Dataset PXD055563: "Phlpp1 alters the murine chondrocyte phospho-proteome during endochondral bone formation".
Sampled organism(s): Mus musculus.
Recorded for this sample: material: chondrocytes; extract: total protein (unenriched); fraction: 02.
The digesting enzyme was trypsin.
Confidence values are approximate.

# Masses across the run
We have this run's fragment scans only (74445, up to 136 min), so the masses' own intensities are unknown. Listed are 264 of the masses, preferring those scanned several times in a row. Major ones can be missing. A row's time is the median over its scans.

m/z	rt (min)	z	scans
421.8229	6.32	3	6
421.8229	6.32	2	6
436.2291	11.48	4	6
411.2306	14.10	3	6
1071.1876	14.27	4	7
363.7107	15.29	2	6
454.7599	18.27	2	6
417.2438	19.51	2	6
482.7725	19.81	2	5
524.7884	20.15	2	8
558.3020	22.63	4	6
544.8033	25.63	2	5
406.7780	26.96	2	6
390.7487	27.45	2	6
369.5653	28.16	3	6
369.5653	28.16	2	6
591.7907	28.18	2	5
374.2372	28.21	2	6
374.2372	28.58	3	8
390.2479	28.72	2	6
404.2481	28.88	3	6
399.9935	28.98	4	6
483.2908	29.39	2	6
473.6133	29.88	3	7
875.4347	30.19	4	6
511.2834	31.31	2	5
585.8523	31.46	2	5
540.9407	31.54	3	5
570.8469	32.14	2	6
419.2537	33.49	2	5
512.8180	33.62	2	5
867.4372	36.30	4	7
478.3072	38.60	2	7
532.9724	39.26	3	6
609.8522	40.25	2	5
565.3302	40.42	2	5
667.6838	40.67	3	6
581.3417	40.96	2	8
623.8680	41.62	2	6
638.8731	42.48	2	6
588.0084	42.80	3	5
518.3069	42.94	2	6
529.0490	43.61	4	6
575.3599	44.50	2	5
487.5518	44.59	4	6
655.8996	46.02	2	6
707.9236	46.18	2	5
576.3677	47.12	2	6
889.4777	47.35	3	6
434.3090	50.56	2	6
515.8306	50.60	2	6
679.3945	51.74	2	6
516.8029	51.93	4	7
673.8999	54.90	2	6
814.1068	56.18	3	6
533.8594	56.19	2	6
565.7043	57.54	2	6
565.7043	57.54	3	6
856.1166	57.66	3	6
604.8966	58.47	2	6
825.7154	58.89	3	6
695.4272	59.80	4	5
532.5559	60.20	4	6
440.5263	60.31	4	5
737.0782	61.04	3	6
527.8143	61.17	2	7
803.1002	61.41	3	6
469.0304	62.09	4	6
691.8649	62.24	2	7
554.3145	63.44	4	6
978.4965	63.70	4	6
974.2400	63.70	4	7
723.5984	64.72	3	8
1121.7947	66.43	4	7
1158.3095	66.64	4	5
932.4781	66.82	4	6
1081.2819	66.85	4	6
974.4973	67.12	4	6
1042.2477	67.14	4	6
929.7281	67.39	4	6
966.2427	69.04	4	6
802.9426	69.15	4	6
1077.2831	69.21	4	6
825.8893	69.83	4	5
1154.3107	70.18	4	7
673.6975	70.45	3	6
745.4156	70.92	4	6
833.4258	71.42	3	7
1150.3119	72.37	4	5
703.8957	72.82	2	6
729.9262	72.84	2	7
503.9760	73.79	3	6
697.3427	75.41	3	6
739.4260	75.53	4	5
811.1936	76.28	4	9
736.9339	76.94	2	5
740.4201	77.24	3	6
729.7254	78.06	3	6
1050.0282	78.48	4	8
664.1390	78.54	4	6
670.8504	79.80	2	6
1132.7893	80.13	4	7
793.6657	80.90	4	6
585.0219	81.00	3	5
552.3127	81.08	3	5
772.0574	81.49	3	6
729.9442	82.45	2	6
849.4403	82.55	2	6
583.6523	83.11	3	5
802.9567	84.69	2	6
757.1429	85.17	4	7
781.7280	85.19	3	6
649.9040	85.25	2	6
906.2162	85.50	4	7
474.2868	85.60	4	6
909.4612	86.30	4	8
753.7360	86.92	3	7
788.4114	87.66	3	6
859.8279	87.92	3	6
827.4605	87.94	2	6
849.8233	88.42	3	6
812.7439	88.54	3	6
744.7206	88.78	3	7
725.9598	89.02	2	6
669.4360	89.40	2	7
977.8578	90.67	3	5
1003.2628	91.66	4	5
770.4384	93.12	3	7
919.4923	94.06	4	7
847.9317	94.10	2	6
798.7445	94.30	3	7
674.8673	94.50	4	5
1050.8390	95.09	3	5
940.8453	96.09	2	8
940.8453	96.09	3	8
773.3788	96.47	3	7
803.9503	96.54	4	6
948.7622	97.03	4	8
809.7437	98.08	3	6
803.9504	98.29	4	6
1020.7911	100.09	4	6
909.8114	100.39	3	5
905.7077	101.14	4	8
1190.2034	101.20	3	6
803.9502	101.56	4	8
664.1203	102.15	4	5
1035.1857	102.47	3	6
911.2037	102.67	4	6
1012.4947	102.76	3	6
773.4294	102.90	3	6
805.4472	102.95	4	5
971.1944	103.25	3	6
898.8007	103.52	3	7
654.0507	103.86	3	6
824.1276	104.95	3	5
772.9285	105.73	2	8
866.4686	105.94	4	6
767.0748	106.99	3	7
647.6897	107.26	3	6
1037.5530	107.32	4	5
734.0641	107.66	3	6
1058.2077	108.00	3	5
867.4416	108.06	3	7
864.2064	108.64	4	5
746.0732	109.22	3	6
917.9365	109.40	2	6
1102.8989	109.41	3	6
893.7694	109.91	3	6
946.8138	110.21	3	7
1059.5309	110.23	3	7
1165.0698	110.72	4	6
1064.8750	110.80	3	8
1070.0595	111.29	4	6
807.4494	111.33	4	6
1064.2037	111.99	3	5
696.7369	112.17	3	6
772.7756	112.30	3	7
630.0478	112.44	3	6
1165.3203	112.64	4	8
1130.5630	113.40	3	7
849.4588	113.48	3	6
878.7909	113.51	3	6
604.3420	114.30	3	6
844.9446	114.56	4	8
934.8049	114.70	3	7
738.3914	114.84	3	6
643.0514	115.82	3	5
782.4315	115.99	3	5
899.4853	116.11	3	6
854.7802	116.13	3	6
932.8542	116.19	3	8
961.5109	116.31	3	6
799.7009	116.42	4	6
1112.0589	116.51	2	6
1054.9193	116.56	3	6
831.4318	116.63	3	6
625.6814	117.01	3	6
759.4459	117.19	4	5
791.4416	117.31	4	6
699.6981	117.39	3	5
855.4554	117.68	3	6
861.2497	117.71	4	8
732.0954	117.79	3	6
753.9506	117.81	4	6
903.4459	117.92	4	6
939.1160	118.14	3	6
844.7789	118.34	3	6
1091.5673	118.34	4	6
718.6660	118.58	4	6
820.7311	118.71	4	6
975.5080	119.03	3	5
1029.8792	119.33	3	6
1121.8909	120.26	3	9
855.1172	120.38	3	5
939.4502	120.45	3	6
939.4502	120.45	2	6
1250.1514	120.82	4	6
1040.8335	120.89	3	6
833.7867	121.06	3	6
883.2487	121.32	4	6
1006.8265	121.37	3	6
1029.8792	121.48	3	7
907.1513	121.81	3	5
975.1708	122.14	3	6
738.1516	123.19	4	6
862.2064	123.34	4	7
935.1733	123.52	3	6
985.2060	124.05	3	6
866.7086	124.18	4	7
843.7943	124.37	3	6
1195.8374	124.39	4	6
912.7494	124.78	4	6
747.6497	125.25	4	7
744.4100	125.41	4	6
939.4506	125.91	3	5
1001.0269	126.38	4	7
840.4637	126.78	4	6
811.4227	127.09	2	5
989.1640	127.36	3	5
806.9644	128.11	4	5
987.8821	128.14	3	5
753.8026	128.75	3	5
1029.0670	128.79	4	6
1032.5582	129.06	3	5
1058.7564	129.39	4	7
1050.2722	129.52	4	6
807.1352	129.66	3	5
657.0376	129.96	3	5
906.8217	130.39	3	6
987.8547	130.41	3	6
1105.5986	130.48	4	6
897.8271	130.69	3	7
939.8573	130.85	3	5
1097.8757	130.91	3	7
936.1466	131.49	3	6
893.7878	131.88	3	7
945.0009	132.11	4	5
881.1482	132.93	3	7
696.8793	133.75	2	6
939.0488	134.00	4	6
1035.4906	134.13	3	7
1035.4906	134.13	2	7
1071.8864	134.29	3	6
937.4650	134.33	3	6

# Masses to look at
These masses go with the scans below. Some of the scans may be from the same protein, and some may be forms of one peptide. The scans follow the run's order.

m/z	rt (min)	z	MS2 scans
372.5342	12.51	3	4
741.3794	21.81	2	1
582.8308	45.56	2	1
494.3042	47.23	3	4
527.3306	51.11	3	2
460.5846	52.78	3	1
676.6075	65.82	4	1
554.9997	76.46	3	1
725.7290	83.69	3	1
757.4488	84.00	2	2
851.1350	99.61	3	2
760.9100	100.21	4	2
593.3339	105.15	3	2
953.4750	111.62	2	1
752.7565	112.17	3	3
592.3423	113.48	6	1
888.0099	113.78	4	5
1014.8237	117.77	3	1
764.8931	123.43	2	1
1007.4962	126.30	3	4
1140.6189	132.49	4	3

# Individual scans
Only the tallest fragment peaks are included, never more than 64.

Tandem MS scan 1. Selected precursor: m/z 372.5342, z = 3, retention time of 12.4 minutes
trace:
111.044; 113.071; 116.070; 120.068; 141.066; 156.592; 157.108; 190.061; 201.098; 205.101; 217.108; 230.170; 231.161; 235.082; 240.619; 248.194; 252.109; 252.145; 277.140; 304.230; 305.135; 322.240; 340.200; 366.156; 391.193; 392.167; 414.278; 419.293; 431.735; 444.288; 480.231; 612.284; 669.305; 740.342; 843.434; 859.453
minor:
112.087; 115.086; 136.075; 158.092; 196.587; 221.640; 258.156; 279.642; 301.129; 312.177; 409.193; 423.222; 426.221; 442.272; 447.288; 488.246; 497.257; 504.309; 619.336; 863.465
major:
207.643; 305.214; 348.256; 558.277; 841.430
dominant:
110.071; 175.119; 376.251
Fragment annotation: 110.071: Imm-H, 112.087: Imm-R-NH3, 156.592: y2++, 157.108: y1-H2O, 158.092: y1-NH3, 175.119: y1, 205.101: y3-NH3++, 240.619: y4-NH3++, 252.109: internal NH, 305.214: whole tag, 312.177: y2, 348.256: a1, 376.251: b1, 409.193: y3-NH3, 419.293: a2, 426.221: y3, 447.288: b2, 480.231: y4-NH3, 497.257: y4, 504.309: b3, 612.284: y5, 619.336: b4, 669.305: y6, 740.342: y7
Proposed sequence: (tmtpro)-AAGDANHR (confidence 99%)
Source protein: Putative RNA-binding protein 15B (Rbm15b, Q6PHZ5)

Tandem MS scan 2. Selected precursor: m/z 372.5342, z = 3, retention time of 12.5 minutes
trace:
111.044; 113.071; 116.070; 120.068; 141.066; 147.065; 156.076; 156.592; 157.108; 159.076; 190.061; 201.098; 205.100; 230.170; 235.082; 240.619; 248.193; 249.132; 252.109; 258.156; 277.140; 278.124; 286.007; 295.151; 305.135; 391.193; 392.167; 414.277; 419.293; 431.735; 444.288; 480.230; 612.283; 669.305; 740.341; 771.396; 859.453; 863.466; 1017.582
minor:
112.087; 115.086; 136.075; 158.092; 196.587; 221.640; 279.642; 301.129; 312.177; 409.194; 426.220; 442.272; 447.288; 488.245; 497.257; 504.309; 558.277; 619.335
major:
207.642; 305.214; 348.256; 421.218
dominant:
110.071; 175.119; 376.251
The same precursor as scan 1 and at about the same time. Shared peaks include that scan's y1, y2, y2++, y3, y4, y5, y6 and y7.
Fragment annotation: 110.071: Imm-H, 112.087: Imm-R-NH3, 156.592: y2++, 157.108: y1-H2O, 158.092: y1-NH3, 175.119: y1, 205.100: y3-NH3++, 240.619: y4-NH3++, 249.132: y4++, 252.109: internal NH, 295.151: y2-NH3, 305.214: whole tag, 312.177: y2, 348.256: a1, 376.251: b1, 409.194: y3-NH3, 419.293: a2, 426.220: y3, 447.288: b2, 480.230: y4-NH3, 497.257: y4, 504.309: b3, 612.283: y5, 619.335: b4, 669.305: y6, 740.341: y7
Proposed sequence: (tmtpro)-AAGDANHR (confidence 99%)
Source protein: Putative RNA-binding protein 15B (Rbm15b, Q6PHZ5)

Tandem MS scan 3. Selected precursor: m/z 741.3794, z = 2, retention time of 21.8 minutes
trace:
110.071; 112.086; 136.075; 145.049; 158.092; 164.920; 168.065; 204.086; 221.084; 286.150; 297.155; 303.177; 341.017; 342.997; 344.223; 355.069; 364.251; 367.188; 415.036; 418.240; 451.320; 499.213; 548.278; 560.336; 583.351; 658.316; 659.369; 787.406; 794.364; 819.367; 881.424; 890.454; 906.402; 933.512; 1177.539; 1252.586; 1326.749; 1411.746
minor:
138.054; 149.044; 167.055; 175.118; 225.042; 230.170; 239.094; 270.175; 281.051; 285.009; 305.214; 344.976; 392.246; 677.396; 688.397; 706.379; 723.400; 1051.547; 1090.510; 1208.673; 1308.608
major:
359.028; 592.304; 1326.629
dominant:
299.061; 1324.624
Fragment annotation: 112.086: Imm-R-NH3, 158.092: y1-NH3, 175.118: y1, 286.150: y2-NH3, 303.177: y2, 305.214: whole tag, 364.251: a1, 392.246: b1, 560.336: b3, 592.304: y5, 688.397: b4, 794.364: y7, 890.454: b6, 1090.510: y10
Proposed sequence: (tmtpro)-SPAQSDSTTQR (confidence 99%)
Source protein: AF4/FMR2 family member 4 (Aff4, Q9ESC8)

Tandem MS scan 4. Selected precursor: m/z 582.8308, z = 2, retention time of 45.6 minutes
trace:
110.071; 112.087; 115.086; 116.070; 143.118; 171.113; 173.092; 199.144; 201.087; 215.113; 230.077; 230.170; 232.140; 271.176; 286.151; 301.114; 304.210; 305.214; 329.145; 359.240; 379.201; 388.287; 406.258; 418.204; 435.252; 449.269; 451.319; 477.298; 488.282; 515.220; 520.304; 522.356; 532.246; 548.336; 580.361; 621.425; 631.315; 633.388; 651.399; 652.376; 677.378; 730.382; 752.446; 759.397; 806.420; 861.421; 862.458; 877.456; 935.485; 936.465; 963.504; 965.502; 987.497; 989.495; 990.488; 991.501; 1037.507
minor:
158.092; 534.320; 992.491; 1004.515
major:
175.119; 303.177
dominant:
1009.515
Fragment annotation: 112.087: Imm-R-NH3, 158.092: y1-NH3, 175.119: y1, 271.176: y2-NH3, 305.214: whole tag, 359.240: y3, 406.258: b1, 477.298: b2, 488.282: y4, 548.336: b3, 677.378: b4, 759.397: y7, 806.420: b5, 877.456: b6
Proposed sequence: (tmtpro)-TAAEEALR (confidence 99%)
Source protein: Laminin subunit gamma-1 (Lamc1, P02468)

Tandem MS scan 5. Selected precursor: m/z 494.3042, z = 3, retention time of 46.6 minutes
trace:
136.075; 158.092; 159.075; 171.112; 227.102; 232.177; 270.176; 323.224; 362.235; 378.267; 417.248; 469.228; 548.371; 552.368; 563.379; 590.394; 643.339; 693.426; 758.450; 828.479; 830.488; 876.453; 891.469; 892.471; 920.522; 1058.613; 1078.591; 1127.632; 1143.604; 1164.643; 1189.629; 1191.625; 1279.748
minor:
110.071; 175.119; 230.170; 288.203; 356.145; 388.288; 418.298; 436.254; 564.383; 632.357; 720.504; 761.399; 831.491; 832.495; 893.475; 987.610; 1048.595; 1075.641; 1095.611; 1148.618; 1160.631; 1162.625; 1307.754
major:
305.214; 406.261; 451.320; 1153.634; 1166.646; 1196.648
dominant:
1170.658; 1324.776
Fragment annotation: no assignments
Proposed sequence: unknown

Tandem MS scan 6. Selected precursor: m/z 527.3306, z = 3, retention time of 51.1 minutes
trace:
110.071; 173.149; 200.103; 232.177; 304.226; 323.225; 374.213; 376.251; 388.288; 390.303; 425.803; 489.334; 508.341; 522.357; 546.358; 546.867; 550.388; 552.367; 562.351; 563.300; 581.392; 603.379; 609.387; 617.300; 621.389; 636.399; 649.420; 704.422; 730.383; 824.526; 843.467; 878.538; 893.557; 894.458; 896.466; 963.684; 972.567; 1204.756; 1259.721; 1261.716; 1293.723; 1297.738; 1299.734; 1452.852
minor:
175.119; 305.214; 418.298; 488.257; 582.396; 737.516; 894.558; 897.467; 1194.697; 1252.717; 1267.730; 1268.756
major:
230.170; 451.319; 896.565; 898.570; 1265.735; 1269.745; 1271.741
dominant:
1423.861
Fragment annotation: 175.119: y1, 305.214: whole tag, 374.213: y3, 425.803: b2++, 488.257: y4, 546.867: b4++, 617.300: y5, 730.383: y6, 737.516: b1, 843.467: y7, 963.684: b3
Proposed sequence: (tmtpro)-K(tmtpro)ILENAQR (confidence 90%)
Source protein: Signal transducer and activator of transcription 1 (Stat1, P42225)

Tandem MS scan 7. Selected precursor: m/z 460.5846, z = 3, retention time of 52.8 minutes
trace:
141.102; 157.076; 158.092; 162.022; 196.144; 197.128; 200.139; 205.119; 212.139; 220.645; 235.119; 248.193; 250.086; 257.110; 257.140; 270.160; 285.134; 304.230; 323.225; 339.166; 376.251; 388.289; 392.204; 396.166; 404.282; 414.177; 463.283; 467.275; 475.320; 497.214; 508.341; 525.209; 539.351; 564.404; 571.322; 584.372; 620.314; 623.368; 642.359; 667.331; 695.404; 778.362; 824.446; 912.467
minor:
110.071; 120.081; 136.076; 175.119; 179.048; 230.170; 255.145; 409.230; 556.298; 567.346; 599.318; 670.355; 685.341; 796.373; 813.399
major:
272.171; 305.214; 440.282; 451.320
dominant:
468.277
Fragment annotation: 110.071: Imm-H, 120.081: Imm-F, 136.076: Imm-Y, 158.092: y1-NH3, 175.119: y1, 205.119: y3++, 235.119: internal HP, 255.145: y2-NH3, 257.140: internal FH-CO, 272.171: y2, 285.134: internal FH, 305.214: whole tag, 392.204: y3-NH3, 396.166: internal EFH-H2O, 409.230: y3, 414.177: internal EFH, 440.282: a1, 468.277: b1, 539.351: a2, 556.298: y4, 567.346: b2, 667.331: y5-H2O, 685.341: y5, 695.404: b3, 796.373: y6-NH3, 813.399: y6, 824.446: b4, 912.467: y7
Proposed sequence: (tmtpro)-YVQEFHPR (confidence 99%)
Source protein: Protein SCO2 homolog, mitochondrial (Sco2, Q8VCL2)

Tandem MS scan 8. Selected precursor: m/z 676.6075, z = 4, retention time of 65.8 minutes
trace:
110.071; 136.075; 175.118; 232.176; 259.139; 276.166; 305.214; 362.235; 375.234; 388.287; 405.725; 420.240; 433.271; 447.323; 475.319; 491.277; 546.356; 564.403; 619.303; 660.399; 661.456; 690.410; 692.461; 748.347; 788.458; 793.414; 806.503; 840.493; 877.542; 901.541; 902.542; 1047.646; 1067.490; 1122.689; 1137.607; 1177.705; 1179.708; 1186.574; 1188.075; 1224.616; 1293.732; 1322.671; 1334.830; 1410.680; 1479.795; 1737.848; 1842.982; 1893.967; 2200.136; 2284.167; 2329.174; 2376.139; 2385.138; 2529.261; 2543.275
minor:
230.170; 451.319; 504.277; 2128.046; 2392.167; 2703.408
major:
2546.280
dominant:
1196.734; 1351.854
Fragment annotation: 136.075: Imm-Y, 175.118: y1, 259.139: y2-NH3, 276.166: y2, 305.214: whole tag, 375.234: y3, 405.725: b4++, 420.240: b1, 491.277: b2, 504.277: y4, 619.303: y5, 748.347: y6, 793.414: b4-NH3, 1224.616: b8, 1293.732: y8, 1410.680: b10, 1479.795: y10, 1842.982: b11, 1893.967: y14, 2200.136: b14, 2284.167: y17, 2329.174: b15, 2703.408: precursor
Proposed sequence: (tmtpro)-DAYRPTTDADK(tmtpro)IEDEVTR (confidence 99%)
Source protein: Microtubule-actin cross-linking factor 1, isoforms 1/2/3/4 (Macf1, Q9QXZ0)
Likely co-fragmented peptide: (tmtpro)-GLANQLK(tmtpro) (2+, m/z 676.43): 451.319: y1, 475.319: b2, 546.356: b3, 564.403: y2, 660.399: b4, 692.461: y3, 788.458: b5, 806.503: y4, 877.542: y5, 901.541: b6

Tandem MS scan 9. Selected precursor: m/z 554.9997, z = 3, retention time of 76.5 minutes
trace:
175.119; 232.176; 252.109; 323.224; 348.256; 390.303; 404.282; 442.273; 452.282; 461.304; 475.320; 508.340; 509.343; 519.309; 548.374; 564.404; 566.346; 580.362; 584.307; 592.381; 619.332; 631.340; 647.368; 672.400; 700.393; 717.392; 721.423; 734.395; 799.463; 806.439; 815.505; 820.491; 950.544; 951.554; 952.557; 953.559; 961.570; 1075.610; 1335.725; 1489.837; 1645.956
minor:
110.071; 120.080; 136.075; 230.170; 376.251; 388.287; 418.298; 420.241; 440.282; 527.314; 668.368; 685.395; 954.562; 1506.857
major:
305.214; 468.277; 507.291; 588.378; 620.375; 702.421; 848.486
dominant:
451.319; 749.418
Fragment annotation: 110.071: Imm-H, 252.109: internal NH, 305.214: whole tag, 348.256: a1, 376.251: b1, 451.319: y1, 507.291: b2, 588.378: y2, 592.381: a3, 620.375: b3, 685.395: y3-NH3, 702.421: y3, 721.423: a4, 749.418: b4, 815.505: y4, 820.491: a5, 848.486: b5, 961.570: b6, 1075.610: b7
Proposed sequence: (tmtpro)-AMIEVINHK(tmtpro) (confidence 99%)
Source protein: Tripeptidyl-peptidase 2 (Tpp2, Q64514)

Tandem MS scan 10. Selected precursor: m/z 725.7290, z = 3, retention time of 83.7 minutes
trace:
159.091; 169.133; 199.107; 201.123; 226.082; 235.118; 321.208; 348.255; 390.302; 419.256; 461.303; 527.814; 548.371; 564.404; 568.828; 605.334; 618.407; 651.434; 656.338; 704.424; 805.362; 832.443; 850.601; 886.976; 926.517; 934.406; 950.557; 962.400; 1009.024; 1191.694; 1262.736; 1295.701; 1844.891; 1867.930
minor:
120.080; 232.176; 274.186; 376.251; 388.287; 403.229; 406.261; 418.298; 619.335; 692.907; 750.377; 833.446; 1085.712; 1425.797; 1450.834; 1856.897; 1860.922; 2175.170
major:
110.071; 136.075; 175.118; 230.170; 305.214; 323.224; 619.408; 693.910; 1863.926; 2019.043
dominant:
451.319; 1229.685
Fragment annotation: 136.075: Imm-Y, 175.118: y1, 274.186: y2, 305.214: whole tag, 348.255: a1, 376.251: b1, 403.229: y3, 619.335: b3, 750.377: b4, 886.976: b10++, 950.557: y5, 1191.694: y7, 1262.736: y8, 1425.797: y9, 2175.170: precursor
Proposed sequence: (tmtpro)-AENMYAQIK(tmtpro)DEVR (confidence 99%)
Source protein: Microtubule-actin cross-linking factor 1, isoforms 1/2/3/4 (Macf1, Q9QXZ0)

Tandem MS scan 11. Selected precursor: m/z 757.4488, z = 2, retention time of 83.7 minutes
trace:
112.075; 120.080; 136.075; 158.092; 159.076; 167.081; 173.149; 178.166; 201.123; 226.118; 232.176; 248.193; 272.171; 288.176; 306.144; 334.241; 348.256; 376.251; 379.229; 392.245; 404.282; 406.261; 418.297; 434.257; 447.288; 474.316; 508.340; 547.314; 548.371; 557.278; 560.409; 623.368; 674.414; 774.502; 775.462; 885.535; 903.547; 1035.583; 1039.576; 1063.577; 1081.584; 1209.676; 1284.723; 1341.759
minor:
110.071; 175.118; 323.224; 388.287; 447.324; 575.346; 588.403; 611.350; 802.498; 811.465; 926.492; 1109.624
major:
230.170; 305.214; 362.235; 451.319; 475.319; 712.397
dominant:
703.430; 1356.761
Fragment annotation: 201.123: internal VT, 305.214: whole tag, 334.241: a1, 362.235: b1, 447.324: a2, 451.319: y1, 475.319: b2, 560.409: a3, 588.403: b3, 611.350: y2, 703.430: b4, 712.397: y3, 774.502: a5, 802.498: b5, 811.465: y4, 885.535: b6-H2O, 903.547: b6, 926.492: y5, 1035.583: a7, 1039.576: y6, 1063.577: b7
Proposed sequence: (tmtpro)-GLLDVTC(cam)K(tmtpro) (confidence 99%)
Source protein: S-phase kinase-associated protein 1 (Skp1, Q9WTX5)

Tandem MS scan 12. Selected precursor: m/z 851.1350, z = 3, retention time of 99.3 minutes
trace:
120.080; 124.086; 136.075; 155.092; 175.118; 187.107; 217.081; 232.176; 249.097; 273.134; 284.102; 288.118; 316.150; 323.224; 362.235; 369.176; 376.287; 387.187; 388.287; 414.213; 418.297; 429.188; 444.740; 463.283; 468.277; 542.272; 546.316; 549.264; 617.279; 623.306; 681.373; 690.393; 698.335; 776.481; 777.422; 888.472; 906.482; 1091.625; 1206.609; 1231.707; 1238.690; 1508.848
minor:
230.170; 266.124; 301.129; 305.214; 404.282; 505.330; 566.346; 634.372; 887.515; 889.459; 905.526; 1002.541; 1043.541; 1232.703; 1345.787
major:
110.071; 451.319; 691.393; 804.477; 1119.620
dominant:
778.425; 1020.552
Fragment annotation: 110.071: Imm-H, 136.075: Imm-Y, 217.081: internal TD, 266.124: internal HQ, 273.134: internal YH-CO, 288.118: internal TEG, 301.129: internal YH, 305.214: whole tag, 316.150: internal TDV, 376.287: a1, 387.187: internal GLTD, 404.282: b1, 414.213: internal LYH, 429.188: internal YHQ, 444.740: y5-H2O++, 451.319: y1, 505.330: b2, 542.272: internal LYHQ, 566.346: y2, 634.372: b3, 681.373: y3, 691.393: b4, 776.481: a5, 778.425: y4, 804.477: b5, 887.515: b6-H2O, 888.472: y5-H2O, 889.459: y5-NH3, 905.526: b6, 906.482: y5, 1002.541: b7-H2O, 1020.552: b7, 1043.541: y6, 1091.625: a8, 1119.620: b8, 1206.609: y7, 1232.703: b9, 1345.787: b10, 1508.848: b11
Proposed sequence: (tmtpro)-VTEGLTDVILYHQPDDK(tmtpro) (confidence 99%)
Source protein: Heterogeneous nuclear ribonucleoprotein Q (Syncrip, Q7TMK9)

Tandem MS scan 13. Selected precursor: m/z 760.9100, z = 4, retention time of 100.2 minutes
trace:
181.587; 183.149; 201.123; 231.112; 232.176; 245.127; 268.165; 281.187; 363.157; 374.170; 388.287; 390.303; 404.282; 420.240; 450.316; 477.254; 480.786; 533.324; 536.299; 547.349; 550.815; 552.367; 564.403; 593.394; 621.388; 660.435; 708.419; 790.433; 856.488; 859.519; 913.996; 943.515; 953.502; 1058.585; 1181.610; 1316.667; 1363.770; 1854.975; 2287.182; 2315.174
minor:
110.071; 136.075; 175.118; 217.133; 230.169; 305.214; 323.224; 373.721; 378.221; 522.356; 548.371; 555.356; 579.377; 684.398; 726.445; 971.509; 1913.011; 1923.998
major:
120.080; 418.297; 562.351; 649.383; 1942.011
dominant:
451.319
Fragment annotation: 110.071: Imm-H, 120.080: Imm-F, 136.075: Imm-Y, 201.123: internal LS, 217.133: internal PF-CO, 245.127: internal PF, 305.214: whole tag, 374.170: internal PFE, 378.221: b4++, 390.303: a1, 418.297: b1, 451.319: y1, 477.254: b6-H2O++, 555.356: b2, 562.351: y2-NH3, 579.377: y2, 684.398: b3, 726.445: y3, 856.488: b5, 943.515: a6, 953.502: b6-H2O, 971.509: b6, 1854.975: b13, 1923.998: b14-H2O, 1942.011: b14, 2287.182: a17, 2315.174: b17
Proposed sequence: (tmtpro)-LHEATDYPWRPALSPFEFQK(tmtpro) (confidence 99%)
Source protein: Laminin subunit gamma-1 (Lamc1, P02468)

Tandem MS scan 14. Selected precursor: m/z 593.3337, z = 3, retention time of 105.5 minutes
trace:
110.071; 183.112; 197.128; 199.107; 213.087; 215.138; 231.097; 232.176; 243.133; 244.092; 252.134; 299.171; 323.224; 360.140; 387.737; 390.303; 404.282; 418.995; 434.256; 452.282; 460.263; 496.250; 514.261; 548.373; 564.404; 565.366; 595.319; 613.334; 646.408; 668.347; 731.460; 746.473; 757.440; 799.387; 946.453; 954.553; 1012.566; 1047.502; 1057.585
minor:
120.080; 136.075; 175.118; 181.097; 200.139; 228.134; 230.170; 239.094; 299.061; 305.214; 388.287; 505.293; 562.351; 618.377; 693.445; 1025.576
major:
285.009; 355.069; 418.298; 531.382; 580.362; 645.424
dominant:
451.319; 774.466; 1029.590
Fragment annotation: 200.139: a2, 228.134: b2, 299.171: b3, 305.214: whole tag, 360.140: internal TEE, 451.319: y1, 496.250: b5-H2O, 514.261: b5, 562.351: y2-H2O, 580.362: y2, 595.319: b6-H2O, 613.334: b6, 693.445: y3
Proposed sequence: NLANTVTEEILEK(tmtpro) (confidence 99%)
Source protein: Heterogeneous nuclear ribonucleoprotein Q (Syncrip, Q7TMK9)

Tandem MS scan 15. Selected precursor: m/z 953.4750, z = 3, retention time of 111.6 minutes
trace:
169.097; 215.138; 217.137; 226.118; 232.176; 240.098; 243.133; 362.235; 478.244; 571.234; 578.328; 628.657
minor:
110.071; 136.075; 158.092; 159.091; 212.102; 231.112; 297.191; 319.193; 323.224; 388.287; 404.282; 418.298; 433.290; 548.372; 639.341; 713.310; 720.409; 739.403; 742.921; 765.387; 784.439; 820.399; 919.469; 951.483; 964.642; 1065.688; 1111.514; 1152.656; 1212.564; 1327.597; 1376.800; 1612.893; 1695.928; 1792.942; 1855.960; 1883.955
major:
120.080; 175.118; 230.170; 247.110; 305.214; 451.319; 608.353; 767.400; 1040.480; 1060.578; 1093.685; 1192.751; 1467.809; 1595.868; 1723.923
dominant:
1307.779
Fragment annotation: no assignments
Proposed sequence: unidentified

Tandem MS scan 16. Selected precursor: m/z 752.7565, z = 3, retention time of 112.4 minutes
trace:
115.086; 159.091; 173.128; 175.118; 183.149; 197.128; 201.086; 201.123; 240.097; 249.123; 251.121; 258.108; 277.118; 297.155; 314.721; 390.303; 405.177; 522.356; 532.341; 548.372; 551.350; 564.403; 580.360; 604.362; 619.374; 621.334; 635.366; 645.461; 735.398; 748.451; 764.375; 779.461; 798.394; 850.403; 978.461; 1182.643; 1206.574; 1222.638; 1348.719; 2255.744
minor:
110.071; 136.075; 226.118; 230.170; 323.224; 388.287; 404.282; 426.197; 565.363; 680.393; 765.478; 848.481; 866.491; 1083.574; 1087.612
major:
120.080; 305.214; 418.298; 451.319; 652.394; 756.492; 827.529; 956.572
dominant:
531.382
Fragment annotation: 120.080: Imm-F, 173.128: internal LS-CO, 201.086: internal AE, 201.123: internal LS, 226.118: internal PQ, 240.097: internal EQ-H2O, 249.123: internal FE-CO, 258.108: internal EQ, 277.118: internal FE, 297.155: internal PQA, 305.214: whole tag, 390.303: a1, 405.177: internal FEQ, 418.298: b1, 426.197: internal PQAE, 451.319: y1, 531.382: b2, 565.363: y2, 635.366: y3-NH3, 652.394: y3, 748.451: y4-NH3, 756.492: b4, 765.478: y4, 827.529: b5, 956.572: b6, 1087.612: b7
Proposed sequence: (tmtpro)-LLPQAEMFEQLSNK(tmtpro) (confidence 99%)
Source protein: Microtubule-actin cross-linking factor 1, isoforms 1/2/3/4 (Macf1, Q9QXZ0)

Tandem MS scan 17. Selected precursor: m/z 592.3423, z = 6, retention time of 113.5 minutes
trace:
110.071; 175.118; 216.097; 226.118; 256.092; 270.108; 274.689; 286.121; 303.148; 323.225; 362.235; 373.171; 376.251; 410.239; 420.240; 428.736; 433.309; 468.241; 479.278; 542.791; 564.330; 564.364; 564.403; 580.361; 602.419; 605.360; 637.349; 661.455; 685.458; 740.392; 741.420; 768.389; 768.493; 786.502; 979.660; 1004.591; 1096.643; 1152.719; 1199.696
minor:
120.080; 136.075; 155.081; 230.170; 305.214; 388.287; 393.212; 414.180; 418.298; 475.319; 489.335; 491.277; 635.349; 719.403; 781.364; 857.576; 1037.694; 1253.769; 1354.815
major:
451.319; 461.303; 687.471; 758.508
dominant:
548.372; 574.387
Fragment annotation: 155.081: internal PG, 226.118: internal PGA, 270.108: internal DPG, 274.689: y2++, 286.121: internal PGM, 305.214: whole tag, 362.235: b1, 373.171: internal DTGV, 414.180: internal PGMQ, 433.309: a2, 451.319: y1, 461.303: b2, 548.372: y2, 574.387: b3, 605.360: internal DGK(tmtpro), 687.471: b4, 758.508: b5, 857.576: b6, 1037.694: y4, 1152.719: y5, 1253.769: y6, 1354.815: y7
Proposed sequence: (tmtpro)-GVLIAVLDTGVDPGAPGMQVTTDGK(tmtpro)PK(tmtpro) (confidence 90%)
Source protein: Tripeptidyl-peptidase 2 (Tpp2, Q64514)

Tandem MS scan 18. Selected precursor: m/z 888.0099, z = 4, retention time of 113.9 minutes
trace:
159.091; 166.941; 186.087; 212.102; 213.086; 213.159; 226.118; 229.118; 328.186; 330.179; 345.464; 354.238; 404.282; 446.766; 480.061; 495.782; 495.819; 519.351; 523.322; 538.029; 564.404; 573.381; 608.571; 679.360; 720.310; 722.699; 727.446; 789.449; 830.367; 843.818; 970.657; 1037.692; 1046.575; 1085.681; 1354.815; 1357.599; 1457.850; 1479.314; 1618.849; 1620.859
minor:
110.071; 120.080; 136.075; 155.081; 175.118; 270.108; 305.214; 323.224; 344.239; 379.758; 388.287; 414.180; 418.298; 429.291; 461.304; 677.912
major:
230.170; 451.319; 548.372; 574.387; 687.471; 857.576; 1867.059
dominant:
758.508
The same neutral mass as scan 17, at another charge and at about the same time. The peaks in common include that scan's b3, b4, b5, b6, y1, y2, y4 and y7.
Fragment annotation: 155.081: internal PG, 213.086: internal DP, 213.159: internal VL, 226.118: internal PGA, 229.118: internal LD, 270.108: internal DPG, 305.214: whole tag, 328.186: internal VLD, 414.180: internal PGMQ, 451.319: y1, 461.304: b2, 519.351: y4++, 548.372: y2, 574.387: b3, 677.912: y7++, 687.471: b4, 727.446: y8++, 758.508: b5, 857.576: b6, 970.657: b7, 1037.692: y4, 1085.681: b8, 1354.815: y7, 1457.850: b12, 1479.314: y24-H2O++, 1867.059: y12
Proposed sequence: (tmtpro)-GVLIAVLDTGVDPGAPGMQVTTDGK(tmtpro)PK(tmtpro) (confidence 99%)
Source protein: Tripeptidyl-peptidase 2 (Tpp2, Q64514)

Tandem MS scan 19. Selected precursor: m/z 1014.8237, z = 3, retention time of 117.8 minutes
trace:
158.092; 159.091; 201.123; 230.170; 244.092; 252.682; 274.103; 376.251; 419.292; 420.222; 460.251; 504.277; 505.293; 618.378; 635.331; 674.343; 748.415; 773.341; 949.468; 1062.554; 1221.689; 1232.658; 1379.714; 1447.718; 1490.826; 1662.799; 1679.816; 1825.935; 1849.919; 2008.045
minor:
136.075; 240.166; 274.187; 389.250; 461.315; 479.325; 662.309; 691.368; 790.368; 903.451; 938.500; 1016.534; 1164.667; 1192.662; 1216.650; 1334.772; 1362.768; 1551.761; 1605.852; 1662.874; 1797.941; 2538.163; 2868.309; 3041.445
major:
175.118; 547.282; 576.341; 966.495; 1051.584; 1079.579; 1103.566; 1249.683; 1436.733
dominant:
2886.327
Fragment annotation: 136.075: Imm-Y, 158.092: y1-NH3, 159.091: Imm-W, 175.118: y1, 376.251: b1, 389.250: y3, 504.277: y4, 505.293: b2, 618.378: b3, 1232.658: b8, 2538.163: y22
Proposed sequence: (tmtpro)-AEILSNWNMFVGSQATNYGEDLTR and a sodium ion in place of a proton (+21.982 Da), position not fixed by the fragments (confidence 40%); else other (confidence 60%)
Source protein: Reticulocalbin-3 (Rcn3, Q8BH97), if the peptide is right

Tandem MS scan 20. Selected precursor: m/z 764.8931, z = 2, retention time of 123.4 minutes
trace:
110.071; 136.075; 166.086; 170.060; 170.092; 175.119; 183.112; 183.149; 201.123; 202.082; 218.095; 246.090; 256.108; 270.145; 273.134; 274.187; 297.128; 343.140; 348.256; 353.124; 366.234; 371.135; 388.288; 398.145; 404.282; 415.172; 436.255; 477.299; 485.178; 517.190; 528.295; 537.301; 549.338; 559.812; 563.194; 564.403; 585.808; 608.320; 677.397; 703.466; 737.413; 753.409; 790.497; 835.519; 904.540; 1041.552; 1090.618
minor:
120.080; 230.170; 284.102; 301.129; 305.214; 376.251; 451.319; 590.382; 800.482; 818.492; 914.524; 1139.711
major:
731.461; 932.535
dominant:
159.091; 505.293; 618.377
Fragment annotation: 120.080: Imm-F, 159.091: Imm-W, 166.086: y1, 183.112: internal LS-H2O, 201.123: internal LS, 202.082: internal SN, 218.095: internal NM-CO, 246.090: internal NM, 273.134: internal NW-CO, 297.128: y2, 301.129: internal NW, 305.214: whole tag, 348.256: a1, 376.251: b1, 415.172: internal NWN, 477.299: a2, 505.293: b2, 590.382: a3, 618.377: b3, 703.466: a4, 731.461: b4, 790.497: a5, 800.482: b5-H2O, 818.492: b5, 904.540: a6, 914.524: b6-H2O, 932.535: b6
Proposed sequence: (tmtpro)-AEILSNWNMF (confidence 99%)
Source protein: Reticulocalbin-3 (Rcn3, Q8BH97)

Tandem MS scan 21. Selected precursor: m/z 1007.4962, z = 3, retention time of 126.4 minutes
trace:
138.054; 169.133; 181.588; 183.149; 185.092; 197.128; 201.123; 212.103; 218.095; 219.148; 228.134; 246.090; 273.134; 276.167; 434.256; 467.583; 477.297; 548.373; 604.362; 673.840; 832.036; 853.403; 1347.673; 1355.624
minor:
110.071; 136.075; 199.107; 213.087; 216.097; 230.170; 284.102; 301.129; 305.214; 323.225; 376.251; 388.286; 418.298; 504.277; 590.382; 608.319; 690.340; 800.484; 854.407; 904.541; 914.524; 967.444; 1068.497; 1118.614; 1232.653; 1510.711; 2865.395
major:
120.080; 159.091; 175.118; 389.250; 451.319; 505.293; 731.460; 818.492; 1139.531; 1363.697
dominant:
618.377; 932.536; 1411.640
Relative to scan 20, this peptide measures about 1491.70 Da heavier. Recurring here: scan 20's b1, b2, b3, b4, b5 and b6.
Fragment annotation: 120.080: Imm-F, 136.075: Imm-Y, 159.091: Imm-W, 175.118: y1, 201.123: internal LS, 216.097: internal SQ, 218.095: internal NM-CO, 246.090: internal NM, 273.134: internal NW-CO, 276.167: y2, 301.129: internal NW, 305.214: whole tag, 376.251: b1, 389.250: y3, 477.297: a2, 504.277: y4, 505.293: b2, 590.382: a3, 618.377: b3, 690.340: y6, 731.460: b4, 800.484: b5-H2O, 818.492: b5, 853.403: y7, 854.407: y7 M+1, 904.541: a6, 914.524: b6-H2O, 932.536: b6, 967.444: y8, 1068.497: y9, 1118.614: b7, 1139.531: y10, 1232.653: b8, 1363.697: b9, 1411.640: y13, 1510.711: y14
Proposed sequence: (tmtpro)-AEILSNWNMFVGSQATNYGEDLTR (confidence 99%)
Source protein: Reticulocalbin-3 (Rcn3, Q8BH97)

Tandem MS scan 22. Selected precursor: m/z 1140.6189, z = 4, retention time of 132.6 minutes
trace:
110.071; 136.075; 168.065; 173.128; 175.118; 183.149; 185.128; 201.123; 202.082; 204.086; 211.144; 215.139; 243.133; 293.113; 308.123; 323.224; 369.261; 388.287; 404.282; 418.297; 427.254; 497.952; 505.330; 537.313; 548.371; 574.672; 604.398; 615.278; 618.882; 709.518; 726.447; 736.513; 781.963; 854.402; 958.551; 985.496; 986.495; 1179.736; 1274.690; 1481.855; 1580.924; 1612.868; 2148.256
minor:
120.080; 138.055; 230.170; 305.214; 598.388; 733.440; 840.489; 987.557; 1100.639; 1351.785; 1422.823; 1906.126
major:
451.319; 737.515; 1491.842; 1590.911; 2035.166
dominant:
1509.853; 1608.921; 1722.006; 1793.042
Fragment annotation: 120.080: Imm-F, 136.075: Imm-Y, 173.128: internal SI-CO, 185.128: internal IA, 201.123: internal SI, 202.082: internal NS, 215.139: internal LE-CO, 243.133: internal LE, 293.113: internal YE, 305.214: whole tag, 308.123: internal SGY, 369.261: b1++, 427.254: internal IALE, 451.319: y1, 598.388: y2, 615.278: internal PPTFGD, 618.882: b6++, 709.518: a1, 726.447: y3, 737.515: b1, 840.489: y4, 987.557: y5, 1100.639: y6, 1179.736: b5, 1351.785: b7, 1422.823: b8, 1481.855: a9, 1491.842: b9-H2O, 1509.853: b9, 1580.924: a10, 1590.911: b10-H2O, 1608.921: b10, 1722.006: b11, 1793.042: b12, 1906.126: b13, 2035.166: b14, 2148.256: b15
Proposed sequence: (tmtpro)-K(tmtpro)PPTFGDASVIALELLNSGYEFDEGSIIFNQFK(tmtpro) (confidence 99%)
Source protein: ATP synthase F(1) complex subunit gamma, mitochondrial (Atp5f1c, Q91VR2)

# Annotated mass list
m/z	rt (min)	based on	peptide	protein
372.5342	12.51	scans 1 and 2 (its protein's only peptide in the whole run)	(tmtpro)-AAGDANHR	Rbm15b (rests on one peptide)
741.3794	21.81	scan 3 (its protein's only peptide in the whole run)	(tmtpro)-SPAQSDSTTQR	Aff4 (rests on one peptide)
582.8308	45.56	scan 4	(tmtpro)-TAAEEALR	Lamc1
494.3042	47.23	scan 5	unknown	-
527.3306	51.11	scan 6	(tmtpro)-K(tmtpro)ILENAQR	Stat1
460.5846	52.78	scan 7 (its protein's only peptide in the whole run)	(tmtpro)-YVQEFHPR	Sco2 (rests on one peptide)
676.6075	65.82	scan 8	(tmtpro)-DAYRPTTDADK(tmtpro)IEDEVTR	Macf1
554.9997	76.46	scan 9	(tmtpro)-AMIEVINHK(tmtpro)	Tpp2
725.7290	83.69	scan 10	(tmtpro)-AENMYAQIK(tmtpro)DEVR	Macf1
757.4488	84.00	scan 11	(tmtpro)-GLLDVTC(cam)K(tmtpro)	Skp1
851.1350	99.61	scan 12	(tmtpro)-VTEGLTDVILYHQPDDK(tmtpro)	Syncrip
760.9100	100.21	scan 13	(tmtpro)-LHEATDYPWRPALSPFEFQK(tmtpro)	Lamc1
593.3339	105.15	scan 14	NLANTVTEEILEK(tmtpro)	Syncrip
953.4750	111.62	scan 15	unknown	-
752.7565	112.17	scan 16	(tmtpro)-LLPQAEMFEQLSNK(tmtpro)	Macf1
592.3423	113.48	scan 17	(tmtpro)-GVLIAVLDTGVDPGAPGMQVTTDGK(tmtpro)PK(tmtpro)	Tpp2
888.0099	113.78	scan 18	(tmtpro)-GVLIAVLDTGVDPGAPGMQVTTDGK(tmtpro)PK(tmtpro)	Tpp2
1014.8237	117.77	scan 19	(tmtpro)-AEILSNWNMFVGSQATNYGEDLTR with a sodium ion in place of a proton (+21.982 Da) (unlocalised) (only a guess)	Rcn3, if the peptide is right
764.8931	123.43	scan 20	(tmtpro)-AEILSNWNMF	Rcn3
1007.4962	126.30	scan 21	(tmtpro)-AEILSNWNMFVGSQATNYGEDLTR	Rcn3
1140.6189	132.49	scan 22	(tmtpro)-K(tmtpro)PPTFGDASVIALELLNSGYEFDEGSIIFNQFK(tmtpro)	Atp5f1c

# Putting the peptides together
- Scans 4 and 13: 2 peptides of Laminin subunit gamma-1 (Lamc1, P02468). These scans cover residues 625-644 and 1380-1387 of its 1607 residues.
- Scans 8, 10 and 16: 3 peptides of Microtubule-actin cross-linking factor 1, isoforms 1/2/3/4 (Macf1, Q9QXZ0). These scans cover residues 4181-4194, 5824-5836 and 7071-7088 of its 7354 residues.
- Scans 9, 17 and 18: 2 peptides of Tripeptidyl-peptidase 2 (Tpp2, Q64514). These scans cover residues 37-63 and 313-321 of its 1262 residues.
- Scans 12 and 14: 2 peptides of Heterogeneous nuclear ribonucleoprotein Q (Syncrip, Q7TMK9). These scans cover residues 266-282 and 344-356 of its 623 residues.
- Scans 20 and 21: 2 peptides of Reticulocalbin-3 (Rcn3, Q8BH97). These scans cover residues 300-323 of its 328 residues. Scan 19 may belong here too.